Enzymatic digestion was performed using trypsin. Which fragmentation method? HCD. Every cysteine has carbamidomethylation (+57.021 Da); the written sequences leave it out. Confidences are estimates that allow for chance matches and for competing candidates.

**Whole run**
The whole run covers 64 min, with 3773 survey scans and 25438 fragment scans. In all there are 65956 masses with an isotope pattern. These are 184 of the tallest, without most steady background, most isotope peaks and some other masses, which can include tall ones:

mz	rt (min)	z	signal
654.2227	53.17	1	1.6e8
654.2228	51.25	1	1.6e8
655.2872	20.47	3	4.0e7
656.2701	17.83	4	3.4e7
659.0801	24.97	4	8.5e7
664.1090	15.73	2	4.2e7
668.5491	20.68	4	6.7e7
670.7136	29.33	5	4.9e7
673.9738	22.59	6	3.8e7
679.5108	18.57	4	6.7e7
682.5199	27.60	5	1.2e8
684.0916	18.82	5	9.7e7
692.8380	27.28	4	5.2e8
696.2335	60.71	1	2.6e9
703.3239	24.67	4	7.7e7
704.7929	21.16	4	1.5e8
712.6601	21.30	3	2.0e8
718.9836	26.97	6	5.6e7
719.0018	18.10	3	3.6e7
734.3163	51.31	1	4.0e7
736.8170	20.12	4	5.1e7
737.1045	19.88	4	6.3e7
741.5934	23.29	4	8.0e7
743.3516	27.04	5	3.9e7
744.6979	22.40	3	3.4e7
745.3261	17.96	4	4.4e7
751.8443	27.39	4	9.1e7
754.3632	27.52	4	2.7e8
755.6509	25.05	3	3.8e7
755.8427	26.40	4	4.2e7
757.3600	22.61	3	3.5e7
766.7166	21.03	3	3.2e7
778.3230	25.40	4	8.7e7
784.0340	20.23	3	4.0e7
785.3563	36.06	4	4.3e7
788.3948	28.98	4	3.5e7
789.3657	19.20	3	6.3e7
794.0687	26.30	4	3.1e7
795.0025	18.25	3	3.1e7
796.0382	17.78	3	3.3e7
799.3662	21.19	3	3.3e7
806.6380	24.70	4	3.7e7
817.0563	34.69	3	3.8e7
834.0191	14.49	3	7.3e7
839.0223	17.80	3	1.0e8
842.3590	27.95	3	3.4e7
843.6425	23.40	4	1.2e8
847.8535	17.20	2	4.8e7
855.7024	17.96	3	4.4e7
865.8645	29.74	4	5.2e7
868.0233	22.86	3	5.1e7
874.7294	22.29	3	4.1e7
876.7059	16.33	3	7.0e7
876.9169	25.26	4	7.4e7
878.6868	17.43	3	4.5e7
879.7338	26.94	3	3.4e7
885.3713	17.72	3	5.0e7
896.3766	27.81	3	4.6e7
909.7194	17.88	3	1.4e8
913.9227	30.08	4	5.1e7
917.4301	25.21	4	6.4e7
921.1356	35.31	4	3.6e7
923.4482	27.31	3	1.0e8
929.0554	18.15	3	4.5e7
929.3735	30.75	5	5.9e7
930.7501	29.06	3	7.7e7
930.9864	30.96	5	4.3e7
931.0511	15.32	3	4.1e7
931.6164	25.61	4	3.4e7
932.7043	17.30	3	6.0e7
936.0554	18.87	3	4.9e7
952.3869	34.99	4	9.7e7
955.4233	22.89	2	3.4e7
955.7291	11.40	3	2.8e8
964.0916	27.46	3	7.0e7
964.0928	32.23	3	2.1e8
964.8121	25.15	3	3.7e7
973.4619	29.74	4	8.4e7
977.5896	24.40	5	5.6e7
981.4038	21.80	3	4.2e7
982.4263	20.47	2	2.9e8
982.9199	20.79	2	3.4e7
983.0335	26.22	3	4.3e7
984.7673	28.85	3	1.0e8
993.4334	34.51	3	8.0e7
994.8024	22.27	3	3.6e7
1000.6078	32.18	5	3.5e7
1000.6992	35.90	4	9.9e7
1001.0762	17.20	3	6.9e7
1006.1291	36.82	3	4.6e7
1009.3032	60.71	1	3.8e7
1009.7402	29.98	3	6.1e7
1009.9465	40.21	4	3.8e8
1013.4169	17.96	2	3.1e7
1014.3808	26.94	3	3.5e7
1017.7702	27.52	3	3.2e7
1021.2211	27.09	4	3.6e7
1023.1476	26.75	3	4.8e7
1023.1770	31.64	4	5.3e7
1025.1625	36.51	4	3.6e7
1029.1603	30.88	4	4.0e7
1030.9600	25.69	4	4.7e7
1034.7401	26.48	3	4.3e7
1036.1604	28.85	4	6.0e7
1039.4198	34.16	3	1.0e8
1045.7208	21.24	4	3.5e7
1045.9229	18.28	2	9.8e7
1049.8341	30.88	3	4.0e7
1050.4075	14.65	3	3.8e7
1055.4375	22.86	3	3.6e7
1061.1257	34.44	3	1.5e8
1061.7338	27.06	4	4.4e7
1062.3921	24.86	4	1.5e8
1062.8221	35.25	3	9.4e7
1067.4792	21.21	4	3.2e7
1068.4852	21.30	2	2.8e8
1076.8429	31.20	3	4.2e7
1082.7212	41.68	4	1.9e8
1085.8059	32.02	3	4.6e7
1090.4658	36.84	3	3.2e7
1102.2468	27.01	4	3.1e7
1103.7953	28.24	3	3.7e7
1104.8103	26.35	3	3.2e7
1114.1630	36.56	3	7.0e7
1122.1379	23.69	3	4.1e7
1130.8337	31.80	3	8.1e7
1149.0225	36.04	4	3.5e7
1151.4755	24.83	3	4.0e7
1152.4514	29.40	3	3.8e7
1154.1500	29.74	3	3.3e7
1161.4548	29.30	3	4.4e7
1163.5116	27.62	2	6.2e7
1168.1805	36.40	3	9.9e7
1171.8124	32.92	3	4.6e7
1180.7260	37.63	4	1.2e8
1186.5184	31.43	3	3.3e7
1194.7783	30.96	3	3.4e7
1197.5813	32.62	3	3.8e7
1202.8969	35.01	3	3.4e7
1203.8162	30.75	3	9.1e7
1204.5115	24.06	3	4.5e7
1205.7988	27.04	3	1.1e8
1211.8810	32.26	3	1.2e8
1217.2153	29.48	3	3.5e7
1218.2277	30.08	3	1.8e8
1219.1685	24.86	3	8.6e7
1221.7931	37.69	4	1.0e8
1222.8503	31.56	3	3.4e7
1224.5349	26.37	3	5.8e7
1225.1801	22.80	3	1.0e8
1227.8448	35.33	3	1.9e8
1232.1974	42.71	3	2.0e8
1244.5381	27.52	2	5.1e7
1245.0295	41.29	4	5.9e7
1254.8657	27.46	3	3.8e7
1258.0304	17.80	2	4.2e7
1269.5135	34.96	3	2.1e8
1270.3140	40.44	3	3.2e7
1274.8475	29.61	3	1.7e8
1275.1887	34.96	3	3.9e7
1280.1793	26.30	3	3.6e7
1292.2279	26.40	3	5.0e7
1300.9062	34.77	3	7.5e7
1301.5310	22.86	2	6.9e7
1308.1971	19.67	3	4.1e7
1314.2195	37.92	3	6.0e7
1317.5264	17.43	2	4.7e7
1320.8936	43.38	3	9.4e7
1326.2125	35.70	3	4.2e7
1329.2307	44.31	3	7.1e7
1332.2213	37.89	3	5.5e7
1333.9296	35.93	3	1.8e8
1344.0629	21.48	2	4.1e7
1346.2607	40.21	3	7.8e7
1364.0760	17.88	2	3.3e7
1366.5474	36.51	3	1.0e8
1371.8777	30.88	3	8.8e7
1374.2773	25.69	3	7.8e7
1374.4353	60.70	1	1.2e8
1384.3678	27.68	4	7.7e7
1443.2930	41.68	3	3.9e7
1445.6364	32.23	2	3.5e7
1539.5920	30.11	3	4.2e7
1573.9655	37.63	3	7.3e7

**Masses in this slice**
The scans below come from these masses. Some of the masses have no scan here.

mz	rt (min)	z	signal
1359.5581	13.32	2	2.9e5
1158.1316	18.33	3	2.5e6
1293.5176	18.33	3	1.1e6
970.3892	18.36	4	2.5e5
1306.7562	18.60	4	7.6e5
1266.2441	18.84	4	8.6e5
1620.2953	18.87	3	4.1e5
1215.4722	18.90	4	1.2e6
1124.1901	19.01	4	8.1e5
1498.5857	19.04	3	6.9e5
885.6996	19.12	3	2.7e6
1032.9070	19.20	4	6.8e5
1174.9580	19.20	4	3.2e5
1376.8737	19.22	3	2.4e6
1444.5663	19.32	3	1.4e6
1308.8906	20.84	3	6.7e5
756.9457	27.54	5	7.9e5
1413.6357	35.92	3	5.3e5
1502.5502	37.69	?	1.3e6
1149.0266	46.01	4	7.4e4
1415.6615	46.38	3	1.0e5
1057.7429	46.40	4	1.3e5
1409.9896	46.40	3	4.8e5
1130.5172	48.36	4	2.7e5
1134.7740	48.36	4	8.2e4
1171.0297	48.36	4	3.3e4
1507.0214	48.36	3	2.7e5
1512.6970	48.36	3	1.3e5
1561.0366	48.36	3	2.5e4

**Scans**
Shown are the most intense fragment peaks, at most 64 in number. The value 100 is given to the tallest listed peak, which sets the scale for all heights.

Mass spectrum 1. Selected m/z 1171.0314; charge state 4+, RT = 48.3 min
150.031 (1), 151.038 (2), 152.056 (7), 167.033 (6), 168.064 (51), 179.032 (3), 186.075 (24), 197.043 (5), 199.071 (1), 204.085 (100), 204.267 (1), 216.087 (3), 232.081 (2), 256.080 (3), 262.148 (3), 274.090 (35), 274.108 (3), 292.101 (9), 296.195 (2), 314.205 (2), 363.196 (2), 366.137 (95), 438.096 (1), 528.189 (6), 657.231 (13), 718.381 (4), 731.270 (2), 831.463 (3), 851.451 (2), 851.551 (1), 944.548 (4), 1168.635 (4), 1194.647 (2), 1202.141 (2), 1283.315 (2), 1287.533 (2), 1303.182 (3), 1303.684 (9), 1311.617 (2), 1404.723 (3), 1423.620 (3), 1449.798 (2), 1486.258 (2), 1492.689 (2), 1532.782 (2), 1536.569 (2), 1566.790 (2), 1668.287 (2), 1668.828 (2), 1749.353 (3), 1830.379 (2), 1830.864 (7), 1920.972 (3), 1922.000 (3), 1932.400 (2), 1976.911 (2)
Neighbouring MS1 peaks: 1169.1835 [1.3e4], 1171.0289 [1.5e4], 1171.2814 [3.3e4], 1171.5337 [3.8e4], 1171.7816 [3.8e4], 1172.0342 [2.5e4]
Candidate sequences:
* LSLLEEPGN(HexNAc5Hex6NeuAc1)GTFTVILNQLTSR 90%
Ion assignments: ox HexNAc = 204.085 | ox HexHexNAc = 366.137 | ox HexNAc-2H2O = 168.064 | ox NeuAc-H2O = 274.090 | ox HexNAc-H2O = 186.075 | ox HexHexNAcNeuAc = 657.231 | ox NeuAc = 292.101 | ox Hex2HexNAc = 528.189 | y8 = 944.548 | y6 = 718.381 | y7 = 831.463 | Y1^2 = 1303.182 | y2 = 262.148 | Y2^2 = 1404.723 | y3 = 363.196 | y13 = 1449.798 | b3 = 314.205 | b3-H2O = 296.195

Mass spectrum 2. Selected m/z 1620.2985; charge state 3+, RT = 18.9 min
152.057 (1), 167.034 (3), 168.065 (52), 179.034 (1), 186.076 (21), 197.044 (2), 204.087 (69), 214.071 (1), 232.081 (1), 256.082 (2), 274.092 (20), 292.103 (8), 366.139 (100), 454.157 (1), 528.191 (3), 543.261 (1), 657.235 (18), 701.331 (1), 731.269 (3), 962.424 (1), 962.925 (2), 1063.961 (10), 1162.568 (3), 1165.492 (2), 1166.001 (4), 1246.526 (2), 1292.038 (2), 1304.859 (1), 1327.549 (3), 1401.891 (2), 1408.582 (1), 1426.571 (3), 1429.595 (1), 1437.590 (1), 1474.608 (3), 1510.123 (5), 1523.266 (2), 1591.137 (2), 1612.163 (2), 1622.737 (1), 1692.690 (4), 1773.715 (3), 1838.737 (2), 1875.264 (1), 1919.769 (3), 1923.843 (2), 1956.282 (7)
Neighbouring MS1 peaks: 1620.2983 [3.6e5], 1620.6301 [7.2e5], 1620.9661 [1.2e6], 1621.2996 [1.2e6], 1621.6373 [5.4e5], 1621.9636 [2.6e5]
Candidate sequences: unassigned

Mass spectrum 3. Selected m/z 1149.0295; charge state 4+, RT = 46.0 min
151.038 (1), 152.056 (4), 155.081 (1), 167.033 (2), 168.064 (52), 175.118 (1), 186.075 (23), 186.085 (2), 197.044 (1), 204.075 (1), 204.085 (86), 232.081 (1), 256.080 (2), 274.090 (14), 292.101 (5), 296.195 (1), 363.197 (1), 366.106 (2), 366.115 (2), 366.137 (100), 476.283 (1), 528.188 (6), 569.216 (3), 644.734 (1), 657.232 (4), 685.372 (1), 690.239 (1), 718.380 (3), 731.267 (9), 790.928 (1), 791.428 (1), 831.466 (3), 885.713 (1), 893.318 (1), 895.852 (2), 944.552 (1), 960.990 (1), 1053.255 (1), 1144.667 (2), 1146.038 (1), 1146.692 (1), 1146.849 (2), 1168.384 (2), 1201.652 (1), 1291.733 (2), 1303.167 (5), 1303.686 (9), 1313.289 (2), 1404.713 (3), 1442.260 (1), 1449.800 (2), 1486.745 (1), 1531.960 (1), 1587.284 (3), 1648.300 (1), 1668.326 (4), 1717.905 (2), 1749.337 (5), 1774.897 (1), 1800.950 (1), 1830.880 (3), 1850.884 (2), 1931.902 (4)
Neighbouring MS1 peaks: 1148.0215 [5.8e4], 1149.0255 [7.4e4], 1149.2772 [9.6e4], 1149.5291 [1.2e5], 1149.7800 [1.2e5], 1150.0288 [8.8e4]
Candidate sequences:
* LSLLEEPGNGTFTVILNQLTSR with an N-glycan of about 2191 Da, composition not settled 90%
Ion assignments: ox HexHexNAc = 366.137 | ox HexNAc = 204.085 | ox HexNAc-2H2O = 168.064 | ox HexNAc-H2O = 186.075 | ox Hex2HexNAc = 528.188 | y7 = 831.466 | y6 = 718.380 | Y2^2 = 1404.713 | y13 = 1449.800 | y10 = 1144.667 | y16 = 1717.905 | y11 = 1291.733 | y1 = 175.118 | y8 = 944.552 | Y0^2 = 1201.652 | b3-H2O = 296.195 | y3 = 363.197 | b6 = 685.372 | y4 = 476.283 | PG internal = 155.081

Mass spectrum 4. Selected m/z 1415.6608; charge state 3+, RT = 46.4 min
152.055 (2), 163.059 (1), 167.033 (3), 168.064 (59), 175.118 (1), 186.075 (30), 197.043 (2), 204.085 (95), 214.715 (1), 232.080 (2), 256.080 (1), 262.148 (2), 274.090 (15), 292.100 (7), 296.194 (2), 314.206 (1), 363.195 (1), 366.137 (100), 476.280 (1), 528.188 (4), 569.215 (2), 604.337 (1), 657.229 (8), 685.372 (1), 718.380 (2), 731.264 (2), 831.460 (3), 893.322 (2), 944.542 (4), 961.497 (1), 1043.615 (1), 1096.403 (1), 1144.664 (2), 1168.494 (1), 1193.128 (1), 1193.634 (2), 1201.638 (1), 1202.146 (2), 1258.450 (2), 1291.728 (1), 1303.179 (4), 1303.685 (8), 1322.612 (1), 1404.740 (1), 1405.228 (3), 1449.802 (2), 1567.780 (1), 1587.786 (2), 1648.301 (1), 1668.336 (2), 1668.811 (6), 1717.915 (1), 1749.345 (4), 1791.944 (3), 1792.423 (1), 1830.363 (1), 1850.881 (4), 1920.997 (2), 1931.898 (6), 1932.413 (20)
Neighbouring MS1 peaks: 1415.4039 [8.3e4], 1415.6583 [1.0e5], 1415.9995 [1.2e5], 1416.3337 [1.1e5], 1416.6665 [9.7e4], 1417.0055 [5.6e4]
Candidate sequences:
* LSLLEEPGNGTFTVILNQLTSR plus an N-glycan near 1841 Da; its composition is open, taking the precursor as the M+2 isotope peak 90%
Ion assignments: ox HexHexNAc = 366.137 | ox HexNAc = 204.085 | ox HexNAc-2H2O = 168.064 | ox HexNAc-H2O = 186.075 | ox NeuAc-H2O = 274.090 | Y1^2 13C = 1303.685 | ox HexHexNAcNeuAc = 657.229 | ox NeuAc = 292.100 | ox Hex2HexNAc = 528.188 | Y1^2 = 1303.179 | y8 = 944.542 | y7 = 831.460 | Y0^2 13C = 1202.146 | y10 = 1144.664 | y6 = 718.380 | b3-H2O = 296.194 | y13 = 1449.802 | y2 = 262.148 | b6 = 685.372 | y5 = 604.337 | y11 = 1291.728 | y1 = 175.118 | b3 = 314.206 | y9 = 1043.615 | Y0^2 = 1201.638 | y4 = 476.280 | y3 = 363.195 | y16 = 1717.915

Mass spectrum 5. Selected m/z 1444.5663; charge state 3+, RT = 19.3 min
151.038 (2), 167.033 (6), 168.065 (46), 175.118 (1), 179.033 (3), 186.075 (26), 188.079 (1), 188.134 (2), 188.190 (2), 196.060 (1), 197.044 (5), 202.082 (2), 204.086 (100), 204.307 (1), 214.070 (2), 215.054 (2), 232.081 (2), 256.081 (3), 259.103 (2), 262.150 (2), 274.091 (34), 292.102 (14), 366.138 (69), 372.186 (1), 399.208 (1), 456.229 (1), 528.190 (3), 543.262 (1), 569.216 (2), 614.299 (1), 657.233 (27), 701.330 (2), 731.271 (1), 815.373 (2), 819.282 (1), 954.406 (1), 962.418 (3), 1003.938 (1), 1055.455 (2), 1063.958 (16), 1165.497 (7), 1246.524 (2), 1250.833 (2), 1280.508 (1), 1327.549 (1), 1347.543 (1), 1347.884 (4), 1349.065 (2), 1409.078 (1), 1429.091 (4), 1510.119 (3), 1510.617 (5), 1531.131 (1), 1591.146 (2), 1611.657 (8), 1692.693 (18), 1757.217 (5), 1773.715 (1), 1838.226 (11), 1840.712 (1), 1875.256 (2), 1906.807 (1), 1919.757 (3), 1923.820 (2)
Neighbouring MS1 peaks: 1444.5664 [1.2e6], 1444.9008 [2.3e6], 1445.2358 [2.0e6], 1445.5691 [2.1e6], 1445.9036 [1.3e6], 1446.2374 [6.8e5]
Candidate sequences:
* NSGLYTCQAN(HexNAc5Hex5NeuAc2)NSASGHSR 90%
Ion assignments: ox HexNAc = 204.086 | ox HexHexNAc = 366.138 | ox HexNAc-2H2O = 168.065 | ox NeuAc-H2O = 274.091 | ox HexHexNAcNeuAc = 657.233 | ox HexNAc-H2O = 186.075 | Y1^2 = 1063.958 | ox NeuAc = 292.102 | Y2^2 = 1165.497 | ox Hex2HexNAc = 528.190 | Y0^2 = 962.418 | b2 = 202.082 | Y3^2 = 1246.524 | y2 = 262.150 | y8 = 815.373 | b3 = 259.103 | Y0 = 1923.820 | y7 = 701.330 | y1 = 175.118 | y4 = 456.229 | Y4^2 = 1327.549 | y3 = 399.208 | y5 = 543.262 | y6 = 614.299 | b4 = 372.186

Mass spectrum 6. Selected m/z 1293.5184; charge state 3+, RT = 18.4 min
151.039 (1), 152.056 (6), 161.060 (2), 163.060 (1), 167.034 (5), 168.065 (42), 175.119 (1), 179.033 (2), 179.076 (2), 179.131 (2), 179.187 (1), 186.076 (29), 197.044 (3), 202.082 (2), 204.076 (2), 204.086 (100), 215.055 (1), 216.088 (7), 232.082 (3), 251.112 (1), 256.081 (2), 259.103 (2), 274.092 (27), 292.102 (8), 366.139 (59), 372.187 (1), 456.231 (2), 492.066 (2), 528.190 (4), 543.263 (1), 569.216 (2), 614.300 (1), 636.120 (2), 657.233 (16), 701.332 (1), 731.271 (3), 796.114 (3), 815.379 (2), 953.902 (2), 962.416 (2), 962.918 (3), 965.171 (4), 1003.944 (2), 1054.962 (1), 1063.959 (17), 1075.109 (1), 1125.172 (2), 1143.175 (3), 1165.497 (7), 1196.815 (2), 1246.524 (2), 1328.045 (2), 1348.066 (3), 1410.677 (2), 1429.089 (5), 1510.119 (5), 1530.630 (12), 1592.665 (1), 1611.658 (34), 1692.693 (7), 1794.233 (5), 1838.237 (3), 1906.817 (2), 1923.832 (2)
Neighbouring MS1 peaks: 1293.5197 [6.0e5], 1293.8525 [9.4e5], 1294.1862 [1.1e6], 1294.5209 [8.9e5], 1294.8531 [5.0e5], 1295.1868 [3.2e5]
Candidate sequences:
* NSGLYTCQAN(HexNAc5Hex4NeuAc1)NSASGHSR 90%
Ion assignments: ox HexNAc = 204.086 | ox HexHexNAc = 366.139 | ox HexNAc-2H2O = 168.065 | ox HexNAc-H2O = 186.076 | ox NeuAc-H2O = 274.092 | Y1^2 = 1063.959 | ox HexHexNAcNeuAc = 657.233 | ox NeuAc = 292.102 | Y2^2 = 1165.497 | ox Hex2HexNAc = 528.190 | Y0^2 13C = 962.918 | Y0 = 1923.832 | Y3^2 = 1246.524 | Y0^2 = 962.416 | b2 = 202.082 | b3 = 259.103 | y4 = 456.231 | y8 = 815.379 | y7 = 701.332 | y1 = 175.119 | y5 = 543.263 | y6 = 614.300 | b4 = 372.187

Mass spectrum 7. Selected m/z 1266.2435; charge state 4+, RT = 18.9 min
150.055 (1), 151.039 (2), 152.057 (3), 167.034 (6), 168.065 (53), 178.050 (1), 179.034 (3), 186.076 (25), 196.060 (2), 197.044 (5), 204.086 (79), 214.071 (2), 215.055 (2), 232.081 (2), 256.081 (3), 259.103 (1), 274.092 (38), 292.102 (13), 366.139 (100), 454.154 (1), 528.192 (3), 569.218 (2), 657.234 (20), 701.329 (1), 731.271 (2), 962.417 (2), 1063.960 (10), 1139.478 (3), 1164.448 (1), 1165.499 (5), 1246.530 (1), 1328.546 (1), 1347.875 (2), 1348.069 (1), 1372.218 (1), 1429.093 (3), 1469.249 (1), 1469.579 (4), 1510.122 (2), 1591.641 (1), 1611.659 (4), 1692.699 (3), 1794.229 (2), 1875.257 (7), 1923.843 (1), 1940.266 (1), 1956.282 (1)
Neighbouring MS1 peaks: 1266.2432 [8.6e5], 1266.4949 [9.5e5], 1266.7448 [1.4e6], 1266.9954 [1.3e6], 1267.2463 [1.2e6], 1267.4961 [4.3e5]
Candidate sequences: no peptide assigned

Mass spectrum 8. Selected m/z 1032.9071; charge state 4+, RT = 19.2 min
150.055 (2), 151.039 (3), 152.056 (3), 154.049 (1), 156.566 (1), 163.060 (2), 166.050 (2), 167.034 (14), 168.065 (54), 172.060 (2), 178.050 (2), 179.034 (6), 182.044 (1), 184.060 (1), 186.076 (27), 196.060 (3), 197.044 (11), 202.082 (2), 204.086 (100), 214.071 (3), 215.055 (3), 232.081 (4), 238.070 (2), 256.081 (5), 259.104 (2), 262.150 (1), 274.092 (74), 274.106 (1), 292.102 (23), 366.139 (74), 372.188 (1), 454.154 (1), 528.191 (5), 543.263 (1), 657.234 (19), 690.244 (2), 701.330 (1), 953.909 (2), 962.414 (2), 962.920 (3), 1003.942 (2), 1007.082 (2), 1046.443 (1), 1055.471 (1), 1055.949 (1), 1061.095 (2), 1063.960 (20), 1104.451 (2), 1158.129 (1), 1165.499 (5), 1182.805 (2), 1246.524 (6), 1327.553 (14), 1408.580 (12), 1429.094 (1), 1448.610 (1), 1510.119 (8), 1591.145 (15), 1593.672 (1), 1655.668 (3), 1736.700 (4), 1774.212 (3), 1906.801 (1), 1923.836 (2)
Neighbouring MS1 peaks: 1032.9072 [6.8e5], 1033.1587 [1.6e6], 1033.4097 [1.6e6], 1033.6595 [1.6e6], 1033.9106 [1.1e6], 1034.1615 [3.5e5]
Candidate sequences:
* NSGLYTCQAN(HexNAc4Hex5NeuAc2)NSASGHSR 90%
Ion assignments: ox HexNAc = 204.086 | ox HexHexNAc = 366.139 | ox NeuAc-H2O = 274.092 | ox HexNAc-2H2O = 168.065 | ox HexNAc-H2O = 186.076 | ox NeuAc = 292.102 | Y1^2 = 1063.960 | ox HexHexNAcNeuAc = 657.234 | Y4^2 = 1327.553 | Y5^2 = 1408.580 | Y3^2 = 1246.524 | ox Hex2HexNAc = 528.191 | Y2^2 = 1165.499 | Y0^2 13C = 962.920 | b2 = 202.082 | Y0 = 1923.836 | b3 = 259.104 | Y0^2 = 962.414 | b4 = 372.188 | y7 = 701.330 | y5 = 543.263 | y2 = 262.150

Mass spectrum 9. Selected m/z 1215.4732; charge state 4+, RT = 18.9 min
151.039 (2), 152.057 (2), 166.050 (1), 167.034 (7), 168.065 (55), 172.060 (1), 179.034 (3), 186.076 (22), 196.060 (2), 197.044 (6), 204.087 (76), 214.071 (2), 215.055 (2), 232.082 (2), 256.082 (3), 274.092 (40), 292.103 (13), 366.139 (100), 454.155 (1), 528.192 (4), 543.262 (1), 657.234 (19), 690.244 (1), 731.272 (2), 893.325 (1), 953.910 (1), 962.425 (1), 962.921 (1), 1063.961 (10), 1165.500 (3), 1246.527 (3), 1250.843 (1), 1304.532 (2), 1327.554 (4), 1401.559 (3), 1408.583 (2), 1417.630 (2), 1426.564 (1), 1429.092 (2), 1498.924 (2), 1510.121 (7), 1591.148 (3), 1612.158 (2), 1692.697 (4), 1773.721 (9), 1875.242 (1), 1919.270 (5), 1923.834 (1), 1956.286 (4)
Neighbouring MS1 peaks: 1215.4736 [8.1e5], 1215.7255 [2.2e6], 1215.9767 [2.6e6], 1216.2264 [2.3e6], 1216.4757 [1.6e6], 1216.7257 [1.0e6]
Candidate sequences: none found

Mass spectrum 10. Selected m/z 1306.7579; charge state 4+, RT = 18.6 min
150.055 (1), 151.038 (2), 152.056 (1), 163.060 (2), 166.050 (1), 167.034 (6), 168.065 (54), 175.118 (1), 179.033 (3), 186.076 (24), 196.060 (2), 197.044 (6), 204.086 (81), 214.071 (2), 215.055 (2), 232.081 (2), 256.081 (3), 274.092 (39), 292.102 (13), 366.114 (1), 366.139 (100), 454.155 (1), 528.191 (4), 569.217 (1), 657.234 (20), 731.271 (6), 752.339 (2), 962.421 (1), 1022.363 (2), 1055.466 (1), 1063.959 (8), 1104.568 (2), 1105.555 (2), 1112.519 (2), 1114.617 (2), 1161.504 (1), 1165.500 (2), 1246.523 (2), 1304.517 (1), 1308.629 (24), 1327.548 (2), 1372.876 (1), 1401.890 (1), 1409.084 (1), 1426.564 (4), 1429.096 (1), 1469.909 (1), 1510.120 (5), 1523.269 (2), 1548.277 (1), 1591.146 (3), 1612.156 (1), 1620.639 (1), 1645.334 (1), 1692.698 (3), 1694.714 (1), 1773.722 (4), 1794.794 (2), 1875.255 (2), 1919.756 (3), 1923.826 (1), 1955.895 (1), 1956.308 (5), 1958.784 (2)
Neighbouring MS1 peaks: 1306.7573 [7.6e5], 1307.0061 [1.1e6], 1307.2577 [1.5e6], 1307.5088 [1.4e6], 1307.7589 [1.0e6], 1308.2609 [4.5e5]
Candidate sequences: none found

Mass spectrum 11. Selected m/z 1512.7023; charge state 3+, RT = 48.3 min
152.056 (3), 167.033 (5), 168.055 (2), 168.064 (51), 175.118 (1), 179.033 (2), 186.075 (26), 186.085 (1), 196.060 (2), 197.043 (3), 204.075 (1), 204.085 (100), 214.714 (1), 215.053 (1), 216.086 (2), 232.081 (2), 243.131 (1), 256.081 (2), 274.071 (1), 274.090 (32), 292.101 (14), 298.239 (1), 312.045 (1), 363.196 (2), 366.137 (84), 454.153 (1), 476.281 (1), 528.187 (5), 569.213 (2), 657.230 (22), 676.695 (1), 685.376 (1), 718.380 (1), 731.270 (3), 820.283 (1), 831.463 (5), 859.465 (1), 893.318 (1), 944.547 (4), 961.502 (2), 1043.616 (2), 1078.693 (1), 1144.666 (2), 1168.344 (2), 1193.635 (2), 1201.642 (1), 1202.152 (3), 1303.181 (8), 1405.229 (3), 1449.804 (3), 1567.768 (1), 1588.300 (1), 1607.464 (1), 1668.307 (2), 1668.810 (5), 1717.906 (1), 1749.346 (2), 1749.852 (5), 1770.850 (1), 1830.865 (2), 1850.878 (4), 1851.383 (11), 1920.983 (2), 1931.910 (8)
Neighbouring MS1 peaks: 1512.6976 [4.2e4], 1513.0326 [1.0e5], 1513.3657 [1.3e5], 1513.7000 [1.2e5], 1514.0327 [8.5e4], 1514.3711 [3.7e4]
Candidate sequences:
* LSLLEEPGNGTFTVILNQLTSR carrying about 2134 Da of N-glycan of unsettled composition 90%
Ion assignments: ox HexNAc = 204.085 | ox HexHexNAc = 366.137 | ox HexNAc-2H2O = 168.064 | ox HexNAc-H2O = 186.075 | Y1^2 = 1303.181 | y7 = 831.463 | ox Hex2HexNAc = 528.187 | y8 = 944.547 | y13 = 1449.804 | Y0^2 13C = 1202.152 | y3 = 363.196 | y10 = 1144.666 | y9 = 1043.616 | y16 = 1717.906 | y1 = 175.118 | y6 = 718.380 | LE internal = 243.131 | y4 = 476.281 | b6 = 685.376 | Y0^2 = 1201.642 | y16^2 = 859.465

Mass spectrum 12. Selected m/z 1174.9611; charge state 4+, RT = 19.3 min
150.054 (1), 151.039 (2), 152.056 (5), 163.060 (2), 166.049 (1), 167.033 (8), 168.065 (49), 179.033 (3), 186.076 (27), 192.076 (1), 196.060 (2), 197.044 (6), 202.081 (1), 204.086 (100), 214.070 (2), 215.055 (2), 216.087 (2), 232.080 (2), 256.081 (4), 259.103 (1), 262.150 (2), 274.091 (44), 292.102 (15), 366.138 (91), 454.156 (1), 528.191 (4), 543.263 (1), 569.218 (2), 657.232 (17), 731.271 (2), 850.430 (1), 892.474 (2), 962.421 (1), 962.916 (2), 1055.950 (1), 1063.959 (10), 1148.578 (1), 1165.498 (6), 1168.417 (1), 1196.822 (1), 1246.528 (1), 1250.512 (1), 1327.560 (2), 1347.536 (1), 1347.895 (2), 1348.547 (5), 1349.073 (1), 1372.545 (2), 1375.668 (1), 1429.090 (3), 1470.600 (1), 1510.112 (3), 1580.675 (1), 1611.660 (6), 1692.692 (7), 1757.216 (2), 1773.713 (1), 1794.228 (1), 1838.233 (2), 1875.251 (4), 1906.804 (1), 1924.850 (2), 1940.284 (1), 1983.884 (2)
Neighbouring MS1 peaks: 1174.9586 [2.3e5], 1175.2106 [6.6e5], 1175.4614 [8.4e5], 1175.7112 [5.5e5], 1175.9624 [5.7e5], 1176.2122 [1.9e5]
Candidate sequences:
* NSGLYTCQAN(HexNAc6Hex6NeuAc2)NSASGHSR 90%
Ion assignments: ox HexNAc = 204.086 | ox HexHexNAc = 366.138 | ox HexNAc-2H2O = 168.065 | ox NeuAc-H2O = 274.091 | ox HexNAc-H2O = 186.076 | ox HexHexNAcNeuAc = 657.232 | ox NeuAc = 292.102 | Y1^2 = 1063.959 | Y2^2 = 1165.498 | ox Hex2HexNAc = 528.191 | y13-NH3 = 1372.545 | Y0^2 13C = 962.916 | y2 = 262.150 | Y4^2 = 1327.560 | Y3^2 = 1246.528 | Y0^2 = 962.421 | b3 = 259.103 | b2 = 202.081 | y5 = 543.263

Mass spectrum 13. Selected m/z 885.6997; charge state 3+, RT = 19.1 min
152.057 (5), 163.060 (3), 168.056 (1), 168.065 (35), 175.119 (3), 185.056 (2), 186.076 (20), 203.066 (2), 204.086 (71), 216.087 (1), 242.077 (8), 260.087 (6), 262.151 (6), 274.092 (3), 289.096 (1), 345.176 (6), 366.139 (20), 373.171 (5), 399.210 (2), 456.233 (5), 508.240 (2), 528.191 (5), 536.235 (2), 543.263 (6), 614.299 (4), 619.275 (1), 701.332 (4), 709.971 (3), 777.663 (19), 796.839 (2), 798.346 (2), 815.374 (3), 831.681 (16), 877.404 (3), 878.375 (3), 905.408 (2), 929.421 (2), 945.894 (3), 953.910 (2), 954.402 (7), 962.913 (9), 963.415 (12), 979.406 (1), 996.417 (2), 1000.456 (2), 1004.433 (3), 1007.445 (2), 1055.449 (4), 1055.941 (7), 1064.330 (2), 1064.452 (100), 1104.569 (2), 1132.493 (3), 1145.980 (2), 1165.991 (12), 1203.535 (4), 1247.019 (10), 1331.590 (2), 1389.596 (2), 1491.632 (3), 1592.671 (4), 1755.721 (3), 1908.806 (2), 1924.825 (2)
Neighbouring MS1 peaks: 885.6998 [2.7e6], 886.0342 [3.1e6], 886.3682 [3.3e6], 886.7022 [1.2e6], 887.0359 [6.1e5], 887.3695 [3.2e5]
Candidate sequences: unknown

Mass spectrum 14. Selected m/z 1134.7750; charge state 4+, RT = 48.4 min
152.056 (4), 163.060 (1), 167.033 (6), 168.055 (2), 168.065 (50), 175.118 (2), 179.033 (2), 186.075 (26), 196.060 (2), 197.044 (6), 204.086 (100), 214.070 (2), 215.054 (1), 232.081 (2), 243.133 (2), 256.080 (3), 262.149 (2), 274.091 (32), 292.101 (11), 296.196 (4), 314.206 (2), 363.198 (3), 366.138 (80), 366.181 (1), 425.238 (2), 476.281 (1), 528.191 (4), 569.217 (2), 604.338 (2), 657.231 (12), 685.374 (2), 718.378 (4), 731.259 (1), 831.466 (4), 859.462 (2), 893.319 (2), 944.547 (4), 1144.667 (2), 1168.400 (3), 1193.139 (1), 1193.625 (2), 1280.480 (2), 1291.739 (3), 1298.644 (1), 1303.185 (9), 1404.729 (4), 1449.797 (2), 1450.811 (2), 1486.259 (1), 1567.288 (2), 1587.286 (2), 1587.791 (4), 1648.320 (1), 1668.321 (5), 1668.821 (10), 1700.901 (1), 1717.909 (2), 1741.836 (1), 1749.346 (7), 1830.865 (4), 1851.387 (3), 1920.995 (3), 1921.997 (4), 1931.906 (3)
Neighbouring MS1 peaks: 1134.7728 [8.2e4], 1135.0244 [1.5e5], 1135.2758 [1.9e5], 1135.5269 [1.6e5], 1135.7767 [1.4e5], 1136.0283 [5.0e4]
Candidate sequences:
* LSLLEEPGNGTFTVILNQLTSR, glycosylated (about 2134 Da of glycan, composition uncertain) 90%
Ion assignments: ox HexNAc = 204.086 | ox HexHexNAc = 366.138 | ox HexNAc-2H2O = 168.065 | ox HexNAc-H2O = 186.075 | Y1^2 = 1303.185 | y6 = 718.378 | y7 = 831.466 | ox Hex2HexNAc = 528.191 | b3-H2O = 296.196 | Y2^2 = 1404.729 | y8 = 944.547 | y3 = 363.198 | y11 = 1291.739 | y16 = 1717.909 | y10 = 1144.667 | y13 13C = 1450.811 | y5 = 604.338 | y1 = 175.118 | b6 = 685.374 | b3 = 314.206 | y13 = 1449.797 | y2 = 262.149 | y16^2 = 859.462 | LE internal = 243.133 | y16-NH3 = 1700.901 | y4 = 476.281

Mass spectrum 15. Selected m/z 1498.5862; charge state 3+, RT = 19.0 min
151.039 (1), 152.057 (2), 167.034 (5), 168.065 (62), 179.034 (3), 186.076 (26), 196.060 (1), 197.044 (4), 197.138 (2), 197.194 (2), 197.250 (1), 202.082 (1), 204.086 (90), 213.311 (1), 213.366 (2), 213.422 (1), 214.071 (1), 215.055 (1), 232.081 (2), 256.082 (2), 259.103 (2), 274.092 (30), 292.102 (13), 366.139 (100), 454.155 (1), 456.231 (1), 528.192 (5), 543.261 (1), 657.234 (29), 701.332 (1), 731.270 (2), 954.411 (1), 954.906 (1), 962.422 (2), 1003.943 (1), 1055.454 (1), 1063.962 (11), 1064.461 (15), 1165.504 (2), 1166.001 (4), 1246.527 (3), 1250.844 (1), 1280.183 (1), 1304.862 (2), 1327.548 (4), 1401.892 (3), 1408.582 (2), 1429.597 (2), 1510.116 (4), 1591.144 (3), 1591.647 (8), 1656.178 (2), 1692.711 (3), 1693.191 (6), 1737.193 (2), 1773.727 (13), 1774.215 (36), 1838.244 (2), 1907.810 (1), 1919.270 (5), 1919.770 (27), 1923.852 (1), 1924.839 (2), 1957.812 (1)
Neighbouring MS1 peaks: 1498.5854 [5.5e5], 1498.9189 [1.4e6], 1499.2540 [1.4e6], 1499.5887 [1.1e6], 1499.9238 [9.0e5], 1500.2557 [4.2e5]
Candidate sequences:
* NSGLYTCQAN(HexNAc5Hex6NeuAc2)NSASGHSR 90%
Ion assignments: ox HexHexNAc = 366.139 | ox HexNAc = 204.086 | ox HexNAc-2H2O = 168.065 | ox NeuAc-H2O = 274.092 | ox HexHexNAcNeuAc = 657.234 | ox HexNAc-H2O = 186.076 | Y1^2 13C = 1064.461 | ox NeuAc = 292.102 | Y1^2 = 1063.962 | ox Hex2HexNAc = 528.192 | Y2^2 13C = 1166.001 | Y4^2 = 1327.548 | Y3^2 = 1246.527 | Y2^2 = 1165.504 | Y5^2 = 1408.582 | Y0^2 = 962.422 | b3 = 259.103 | y5 = 543.261 | y7 = 701.332 | b2 = 202.082 | y4 = 456.231

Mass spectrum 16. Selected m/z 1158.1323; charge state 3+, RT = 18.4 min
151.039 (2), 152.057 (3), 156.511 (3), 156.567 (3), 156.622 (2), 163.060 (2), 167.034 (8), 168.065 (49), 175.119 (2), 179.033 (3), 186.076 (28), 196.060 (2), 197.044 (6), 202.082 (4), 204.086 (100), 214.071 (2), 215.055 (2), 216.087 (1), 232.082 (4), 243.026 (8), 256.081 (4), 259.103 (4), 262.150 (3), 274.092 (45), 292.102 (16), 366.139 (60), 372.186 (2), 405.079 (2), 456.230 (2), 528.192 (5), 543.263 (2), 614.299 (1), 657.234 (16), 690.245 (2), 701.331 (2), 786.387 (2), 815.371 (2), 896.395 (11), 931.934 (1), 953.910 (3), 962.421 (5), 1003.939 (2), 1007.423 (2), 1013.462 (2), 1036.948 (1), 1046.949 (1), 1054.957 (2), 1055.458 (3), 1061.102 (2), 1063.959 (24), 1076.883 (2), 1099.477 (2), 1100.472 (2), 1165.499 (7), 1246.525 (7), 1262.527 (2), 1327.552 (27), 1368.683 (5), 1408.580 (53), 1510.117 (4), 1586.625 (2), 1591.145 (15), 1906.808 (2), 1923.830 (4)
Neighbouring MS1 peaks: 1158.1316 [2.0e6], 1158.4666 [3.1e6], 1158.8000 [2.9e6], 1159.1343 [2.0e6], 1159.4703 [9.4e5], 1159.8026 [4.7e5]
Candidate sequences:
* NSGLYTCQAN(HexNAc3Hex4NeuAc1)NSASGHSR 90%
Ion assignments: ox HexNAc = 204.086 | ox HexHexNAc = 366.139 | Y5^2 = 1408.580 | ox HexNAc-2H2O = 168.065 | ox NeuAc-H2O = 274.092 | ox HexNAc-H2O = 186.076 | Y4^2 = 1327.552 | Y1^2 = 1063.959 | ox HexHexNAcNeuAc = 657.234 | ox NeuAc = 292.102 | y17-H2O^2 = 896.395 | Y3^2 = 1246.525 | Y2^2 = 1165.499 | Y0^2 = 962.421 | ox Hex2HexNAc = 528.192 | Y0 = 1923.830 | b3 = 259.103 | b2 = 202.082 | y2 = 262.150 | y8 = 815.371 | y5 = 543.263 | y4 = 456.230 | y1 = 175.119 | b4 = 372.186 | y7 = 701.331 | y6 = 614.299

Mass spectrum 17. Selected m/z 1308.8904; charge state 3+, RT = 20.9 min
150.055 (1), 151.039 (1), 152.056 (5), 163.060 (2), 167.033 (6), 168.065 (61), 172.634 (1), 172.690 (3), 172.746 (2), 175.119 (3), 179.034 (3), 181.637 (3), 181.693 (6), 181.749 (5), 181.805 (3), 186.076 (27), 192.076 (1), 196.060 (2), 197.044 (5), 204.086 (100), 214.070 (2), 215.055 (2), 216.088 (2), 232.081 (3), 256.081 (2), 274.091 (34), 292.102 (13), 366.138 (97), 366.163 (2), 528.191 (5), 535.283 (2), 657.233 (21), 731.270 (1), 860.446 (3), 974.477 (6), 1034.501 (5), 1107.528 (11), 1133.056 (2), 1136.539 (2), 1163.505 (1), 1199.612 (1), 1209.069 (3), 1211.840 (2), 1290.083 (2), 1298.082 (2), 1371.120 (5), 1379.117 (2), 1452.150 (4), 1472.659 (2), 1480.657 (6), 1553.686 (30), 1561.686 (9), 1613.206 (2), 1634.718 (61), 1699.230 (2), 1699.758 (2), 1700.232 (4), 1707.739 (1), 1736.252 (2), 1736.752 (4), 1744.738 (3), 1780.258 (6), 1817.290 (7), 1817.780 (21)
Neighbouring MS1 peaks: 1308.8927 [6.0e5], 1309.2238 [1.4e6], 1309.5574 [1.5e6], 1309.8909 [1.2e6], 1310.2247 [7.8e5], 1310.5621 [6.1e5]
Candidate sequences: not identified

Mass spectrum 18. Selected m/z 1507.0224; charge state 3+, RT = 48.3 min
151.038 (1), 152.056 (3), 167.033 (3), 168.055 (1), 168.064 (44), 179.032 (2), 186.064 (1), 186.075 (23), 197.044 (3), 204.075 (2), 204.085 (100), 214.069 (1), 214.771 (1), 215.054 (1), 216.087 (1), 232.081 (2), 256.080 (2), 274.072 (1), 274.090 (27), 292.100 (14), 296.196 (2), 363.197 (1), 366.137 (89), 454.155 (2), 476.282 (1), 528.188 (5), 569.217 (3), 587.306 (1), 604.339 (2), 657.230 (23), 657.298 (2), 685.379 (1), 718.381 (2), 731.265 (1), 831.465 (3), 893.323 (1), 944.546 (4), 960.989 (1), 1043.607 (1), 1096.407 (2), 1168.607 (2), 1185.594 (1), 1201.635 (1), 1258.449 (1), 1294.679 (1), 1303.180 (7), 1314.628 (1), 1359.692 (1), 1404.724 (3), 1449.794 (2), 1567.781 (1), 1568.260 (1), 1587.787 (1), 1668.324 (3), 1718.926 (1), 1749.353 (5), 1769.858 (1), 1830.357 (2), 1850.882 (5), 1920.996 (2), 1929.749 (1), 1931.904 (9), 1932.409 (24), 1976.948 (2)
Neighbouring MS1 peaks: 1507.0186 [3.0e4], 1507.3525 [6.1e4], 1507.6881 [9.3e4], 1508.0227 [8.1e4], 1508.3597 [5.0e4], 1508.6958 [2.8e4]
Candidate sequences:
* LSLLEEPGN(HexNAc5Hex5NeuAc1)GTFTVILNQLTSR 90%
Ion assignments: ox HexNAc = 204.085 | ox HexHexNAc = 366.137 | ox HexNAc-2H2O = 168.064 | ox NeuAc-H2O = 274.090 | ox HexNAc-H2O = 186.075 | ox HexHexNAcNeuAc = 657.230 | ox NeuAc = 292.100 | Y1^2 = 1303.180 | ox Hex2HexNAc = 528.188 | y8 = 944.546 | y7 = 831.465 | Y2^2 = 1404.724 | y13 = 1449.794 | y6 = 718.381 | y5 = 604.339 | b3-H2O = 296.196 | Y0^2 = 1201.635 | y9 = 1043.607 | y3 = 363.197 | b6 = 685.379 | y5-NH3 = 587.306 | b13 = 1359.692 | y4 = 476.282

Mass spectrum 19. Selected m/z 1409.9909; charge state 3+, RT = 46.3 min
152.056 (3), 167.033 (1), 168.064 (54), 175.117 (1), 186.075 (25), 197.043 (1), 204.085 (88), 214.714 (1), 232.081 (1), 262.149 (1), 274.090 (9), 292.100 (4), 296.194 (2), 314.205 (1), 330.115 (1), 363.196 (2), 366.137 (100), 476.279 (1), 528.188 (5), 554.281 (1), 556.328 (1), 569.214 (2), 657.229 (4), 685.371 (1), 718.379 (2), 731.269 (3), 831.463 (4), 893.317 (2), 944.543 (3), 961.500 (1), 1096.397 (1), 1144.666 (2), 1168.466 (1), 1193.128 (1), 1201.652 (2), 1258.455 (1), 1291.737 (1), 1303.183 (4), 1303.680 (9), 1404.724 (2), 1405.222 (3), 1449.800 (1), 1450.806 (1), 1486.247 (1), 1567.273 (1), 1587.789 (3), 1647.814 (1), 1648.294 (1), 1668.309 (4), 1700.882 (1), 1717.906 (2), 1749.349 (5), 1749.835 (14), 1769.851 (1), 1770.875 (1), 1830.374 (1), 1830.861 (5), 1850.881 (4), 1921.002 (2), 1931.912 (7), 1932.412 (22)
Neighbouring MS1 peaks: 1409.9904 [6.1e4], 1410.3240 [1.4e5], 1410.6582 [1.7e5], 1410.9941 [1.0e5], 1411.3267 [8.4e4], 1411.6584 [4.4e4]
Candidate sequences:
* LSLLEEPGNGTFTVILNQLTSR carrying about 1826 Da of N-glycan of unsettled composition 90%
Ion assignments: ox HexHexNAc = 366.137 | ox HexNAc = 204.085 | ox HexNAc-2H2O = 168.064 | ox HexNAc-H2O = 186.075 | Y1^2 13C = 1303.680 | ox Hex2HexNAc = 528.188 | Y1^2 = 1303.183 | y7 = 831.463 | y8 = 944.543 | Y2^2 13C = 1405.222 | y6 = 718.379 | b3-H2O = 296.194 | y3 = 363.196 | y10 = 1144.666 | Y0^2 = 1201.652 | y16 = 1717.906 | Y2^2 = 1404.724 | y2 = 262.149 | y13 13C = 1450.806 | y11 = 1291.737 | b6 = 685.371 | y13 = 1449.800 | Y5^2 = 1647.814 | y16-NH3 = 1700.882 | b5 = 556.328 | y4 = 476.279 | b3 = 314.205 | y1 = 175.117

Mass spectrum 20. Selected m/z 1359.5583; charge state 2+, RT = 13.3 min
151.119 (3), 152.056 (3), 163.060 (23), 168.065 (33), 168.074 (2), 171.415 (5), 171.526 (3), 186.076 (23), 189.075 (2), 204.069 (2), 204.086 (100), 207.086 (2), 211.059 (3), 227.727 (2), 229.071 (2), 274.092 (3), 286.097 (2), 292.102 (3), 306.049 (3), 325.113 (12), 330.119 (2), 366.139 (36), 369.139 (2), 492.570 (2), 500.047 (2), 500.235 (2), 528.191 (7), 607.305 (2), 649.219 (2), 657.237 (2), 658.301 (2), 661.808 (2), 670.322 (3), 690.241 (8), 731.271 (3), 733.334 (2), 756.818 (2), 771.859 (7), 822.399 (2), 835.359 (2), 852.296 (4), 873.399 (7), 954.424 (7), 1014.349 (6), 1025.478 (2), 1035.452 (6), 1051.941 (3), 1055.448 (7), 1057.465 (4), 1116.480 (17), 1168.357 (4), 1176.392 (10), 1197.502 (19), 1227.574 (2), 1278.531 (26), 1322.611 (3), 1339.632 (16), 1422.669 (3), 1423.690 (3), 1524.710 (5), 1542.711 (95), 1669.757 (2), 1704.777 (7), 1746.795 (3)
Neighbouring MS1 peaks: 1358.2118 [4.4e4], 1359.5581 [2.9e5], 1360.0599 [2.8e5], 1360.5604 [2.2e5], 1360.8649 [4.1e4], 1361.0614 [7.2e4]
Candidate sequences: no reliable match

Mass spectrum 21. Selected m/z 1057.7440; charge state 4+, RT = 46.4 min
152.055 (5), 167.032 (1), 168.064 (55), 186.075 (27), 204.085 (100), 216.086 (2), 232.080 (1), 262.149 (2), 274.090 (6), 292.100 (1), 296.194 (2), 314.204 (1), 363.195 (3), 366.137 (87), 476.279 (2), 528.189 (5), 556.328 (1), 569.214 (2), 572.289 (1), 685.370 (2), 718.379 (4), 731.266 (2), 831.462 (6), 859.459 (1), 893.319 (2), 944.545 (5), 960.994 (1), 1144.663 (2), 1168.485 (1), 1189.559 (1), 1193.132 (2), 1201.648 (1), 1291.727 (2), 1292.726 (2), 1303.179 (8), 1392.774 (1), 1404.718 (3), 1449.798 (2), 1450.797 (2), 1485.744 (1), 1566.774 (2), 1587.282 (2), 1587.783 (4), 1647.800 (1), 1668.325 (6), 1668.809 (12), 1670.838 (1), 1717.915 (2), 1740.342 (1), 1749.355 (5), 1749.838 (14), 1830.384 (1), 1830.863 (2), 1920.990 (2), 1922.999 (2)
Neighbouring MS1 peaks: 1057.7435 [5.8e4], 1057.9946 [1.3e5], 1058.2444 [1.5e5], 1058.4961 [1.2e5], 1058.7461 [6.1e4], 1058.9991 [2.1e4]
Candidate sequences:
* LSLLEEPGNGTFTVILNQLTSR, glycosylated (about 1826 Da of glycan, composition uncertain) 90%
Ion assignments: ox HexNAc = 204.085 | ox HexHexNAc = 366.137 | ox HexNAc-2H2O = 168.064 | ox HexNAc-H2O = 186.075 | Y1^2 = 1303.179 | y7 = 831.462 | y8 = 944.545 | ox Hex2HexNAc = 528.189 | y6 = 718.379 | Y2^2 = 1404.718 | y3 = 363.195 | y13 13C = 1450.797 | y16 = 1717.915 | Y4^2 = 1566.774 | y2 = 262.149 | y13 = 1449.798 | b6 = 685.370 | y10 = 1144.663 | y11 13C = 1292.726 | y4 = 476.279 | b3-H2O = 296.194 | y11 = 1291.727 | Y0^2 = 1201.648 | Y3^2 = 1485.744 | b3 = 314.204 | Y5^2 = 1647.800 | b5 = 556.328 | y16^2 = 859.459 | y12 = 1392.774

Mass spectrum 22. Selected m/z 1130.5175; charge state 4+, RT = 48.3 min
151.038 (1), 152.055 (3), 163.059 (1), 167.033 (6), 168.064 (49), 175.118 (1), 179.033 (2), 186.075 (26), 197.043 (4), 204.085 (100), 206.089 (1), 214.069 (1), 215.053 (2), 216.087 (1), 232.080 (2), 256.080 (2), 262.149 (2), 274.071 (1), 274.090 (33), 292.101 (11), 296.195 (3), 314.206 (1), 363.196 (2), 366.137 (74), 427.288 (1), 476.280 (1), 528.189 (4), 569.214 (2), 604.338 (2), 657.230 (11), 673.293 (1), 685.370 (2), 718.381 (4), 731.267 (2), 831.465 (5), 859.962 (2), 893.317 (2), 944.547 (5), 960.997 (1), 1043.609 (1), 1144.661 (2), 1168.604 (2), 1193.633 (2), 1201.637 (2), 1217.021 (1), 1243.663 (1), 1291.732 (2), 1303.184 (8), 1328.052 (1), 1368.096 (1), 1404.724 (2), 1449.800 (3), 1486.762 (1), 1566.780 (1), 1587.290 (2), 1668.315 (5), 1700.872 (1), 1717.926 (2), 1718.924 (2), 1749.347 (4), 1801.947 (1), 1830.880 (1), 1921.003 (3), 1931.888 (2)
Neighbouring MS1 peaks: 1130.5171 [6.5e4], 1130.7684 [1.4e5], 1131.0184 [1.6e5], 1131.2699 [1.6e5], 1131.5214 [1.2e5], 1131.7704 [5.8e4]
Candidate sequences:
* LSLLEEPGN(HexNAc5Hex5NeuAc1)GTFTVILNQLTSR 90%
Ion assignments: ox HexNAc = 204.085 | ox HexHexNAc = 366.137 | ox HexNAc-2H2O = 168.064 | ox NeuAc-H2O = 274.090 | ox HexNAc-H2O = 186.075 | ox NeuAc = 292.101 | ox HexHexNAcNeuAc = 657.230 | Y1^2 = 1303.184 | y7 = 831.465 | y8 = 944.547 | ox Hex2HexNAc = 528.189 | y6 = 718.381 | y13 = 1449.800 | b3-H2O = 296.195 | y16 13C = 1718.924 | y3 = 363.196 | Y2^2 = 1404.724 | y10 = 1144.661 | y5 = 604.338 | b6 = 685.370 | y11 = 1291.732 | Y0^2 = 1201.637 | y2 = 262.149 | y16 = 1717.926 | y1 = 175.118 | y16-NH3 = 1700.872 | y4 = 476.280 | Y4^2 = 1566.780 | b4 = 427.288 | b3 = 314.206 | y9 = 1043.609

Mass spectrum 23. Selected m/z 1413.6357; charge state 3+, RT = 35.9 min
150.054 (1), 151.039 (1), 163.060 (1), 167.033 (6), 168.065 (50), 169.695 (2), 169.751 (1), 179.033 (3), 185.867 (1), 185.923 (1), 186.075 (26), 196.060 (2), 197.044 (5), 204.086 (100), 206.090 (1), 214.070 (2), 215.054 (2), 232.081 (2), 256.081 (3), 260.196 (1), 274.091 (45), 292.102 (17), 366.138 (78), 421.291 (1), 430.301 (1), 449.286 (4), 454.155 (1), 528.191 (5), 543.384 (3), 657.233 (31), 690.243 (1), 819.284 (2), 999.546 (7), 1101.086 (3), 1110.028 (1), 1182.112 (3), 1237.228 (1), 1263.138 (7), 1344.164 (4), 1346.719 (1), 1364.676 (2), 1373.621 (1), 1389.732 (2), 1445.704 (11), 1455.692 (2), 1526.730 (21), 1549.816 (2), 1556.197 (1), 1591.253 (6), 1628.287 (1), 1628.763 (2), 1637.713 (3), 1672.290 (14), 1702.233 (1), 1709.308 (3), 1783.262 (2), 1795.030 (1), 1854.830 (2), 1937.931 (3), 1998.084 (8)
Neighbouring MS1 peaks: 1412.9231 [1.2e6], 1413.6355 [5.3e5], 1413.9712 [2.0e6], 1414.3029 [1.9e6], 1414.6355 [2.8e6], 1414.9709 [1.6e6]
Candidate sequences:
* VVLHPNYSQVDIGLIK carrying about 2442 Da of N-glycan of unsettled composition, taking the precursor as the M+2 isotope peak 90%
Ion assignments: ox HexNAc = 204.086 | ox HexHexNAc = 366.138 | ox HexNAc-2H2O = 168.065 | ox HexNAc-H2O = 186.075 | Y1 = 1998.084 | Y1^2 = 999.546 | Y4^2 = 1263.138 | ox Hex2HexNAc = 528.191 | Y5^2 = 1344.164 | b4 = 449.286 | y5 = 543.384 | Y2^2 = 1101.086 | Y3^2 = 1182.112 | a4 = 421.291 | y4 = 430.301 | y2 = 260.196 | y12 = 1346.719

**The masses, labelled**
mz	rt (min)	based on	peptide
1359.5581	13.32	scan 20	unknown
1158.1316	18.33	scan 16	NSGLYTCQAN(HexNAc3Hex4NeuAc1)NSASGHSR
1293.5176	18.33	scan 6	NSGLYTCQAN(HexNAc5Hex4NeuAc1)NSASGHSR
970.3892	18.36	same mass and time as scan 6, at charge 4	NSGLYTCQAN(HexNAc5Hex4NeuAc1)NSASGHSR
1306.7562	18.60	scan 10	unknown
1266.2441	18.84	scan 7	unknown
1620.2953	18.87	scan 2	unknown
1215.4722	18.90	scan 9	unknown
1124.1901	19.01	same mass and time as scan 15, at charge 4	NSGLYTCQAN(HexNAc5Hex6NeuAc2)NSASGHSR
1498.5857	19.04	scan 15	NSGLYTCQAN(HexNAc5Hex6NeuAc2)NSASGHSR
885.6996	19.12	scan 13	unknown
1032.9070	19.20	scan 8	NSGLYTCQAN(HexNAc4Hex5NeuAc2)NSASGHSR
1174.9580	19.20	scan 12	NSGLYTCQAN(HexNAc6Hex6NeuAc2)NSASGHSR
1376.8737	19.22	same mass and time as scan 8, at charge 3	NSGLYTCQAN(HexNAc4Hex5NeuAc2)NSASGHSR
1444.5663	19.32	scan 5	NSGLYTCQAN(HexNAc5Hex5NeuAc2)NSASGHSR
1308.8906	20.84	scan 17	unknown
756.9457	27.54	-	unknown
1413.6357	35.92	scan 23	VVLHPNYSQVDIGLIK carrying about 2442 Da of N-glycan of unsettled composition, taking the precursor as the M+2 isotope peak
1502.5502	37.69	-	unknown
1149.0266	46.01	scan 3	LSLLEEPGNGTFTVILNQLTSR, glycosylated (about 2191 Da of glycan, composition uncertain)
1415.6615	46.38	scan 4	LSLLEEPGNGTFTVILNQLTSR plus an N-glycan near 1841 Da; its composition is open, taking the precursor as the M+2 isotope peak
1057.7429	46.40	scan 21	LSLLEEPGNGTFTVILNQLTSR carrying about 1826 Da of N-glycan of unsettled composition
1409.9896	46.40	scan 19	LSLLEEPGNGTFTVILNQLTSR plus an N-glycan near 1826 Da; its composition is open
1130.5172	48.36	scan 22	LSLLEEPGN(HexNAc5Hex5NeuAc1)GTFTVILNQLTSR
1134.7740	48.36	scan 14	LSLLEEPGNGTFTVILNQLTSR, glycosylated (about 2134 Da of glycan, composition uncertain)
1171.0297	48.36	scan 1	LSLLEEPGN(HexNAc5Hex6NeuAc1)GTFTVILNQLTSR
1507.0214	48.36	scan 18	LSLLEEPGN(HexNAc5Hex5NeuAc1)GTFTVILNQLTSR
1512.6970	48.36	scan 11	LSLLEEPGNGTFTVILNQLTSR plus an N-glycan near 2134 Da; its composition is open
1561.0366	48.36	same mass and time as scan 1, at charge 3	LSLLEEPGN(HexNAc5Hex6NeuAc1)GTFTVILNQLTSR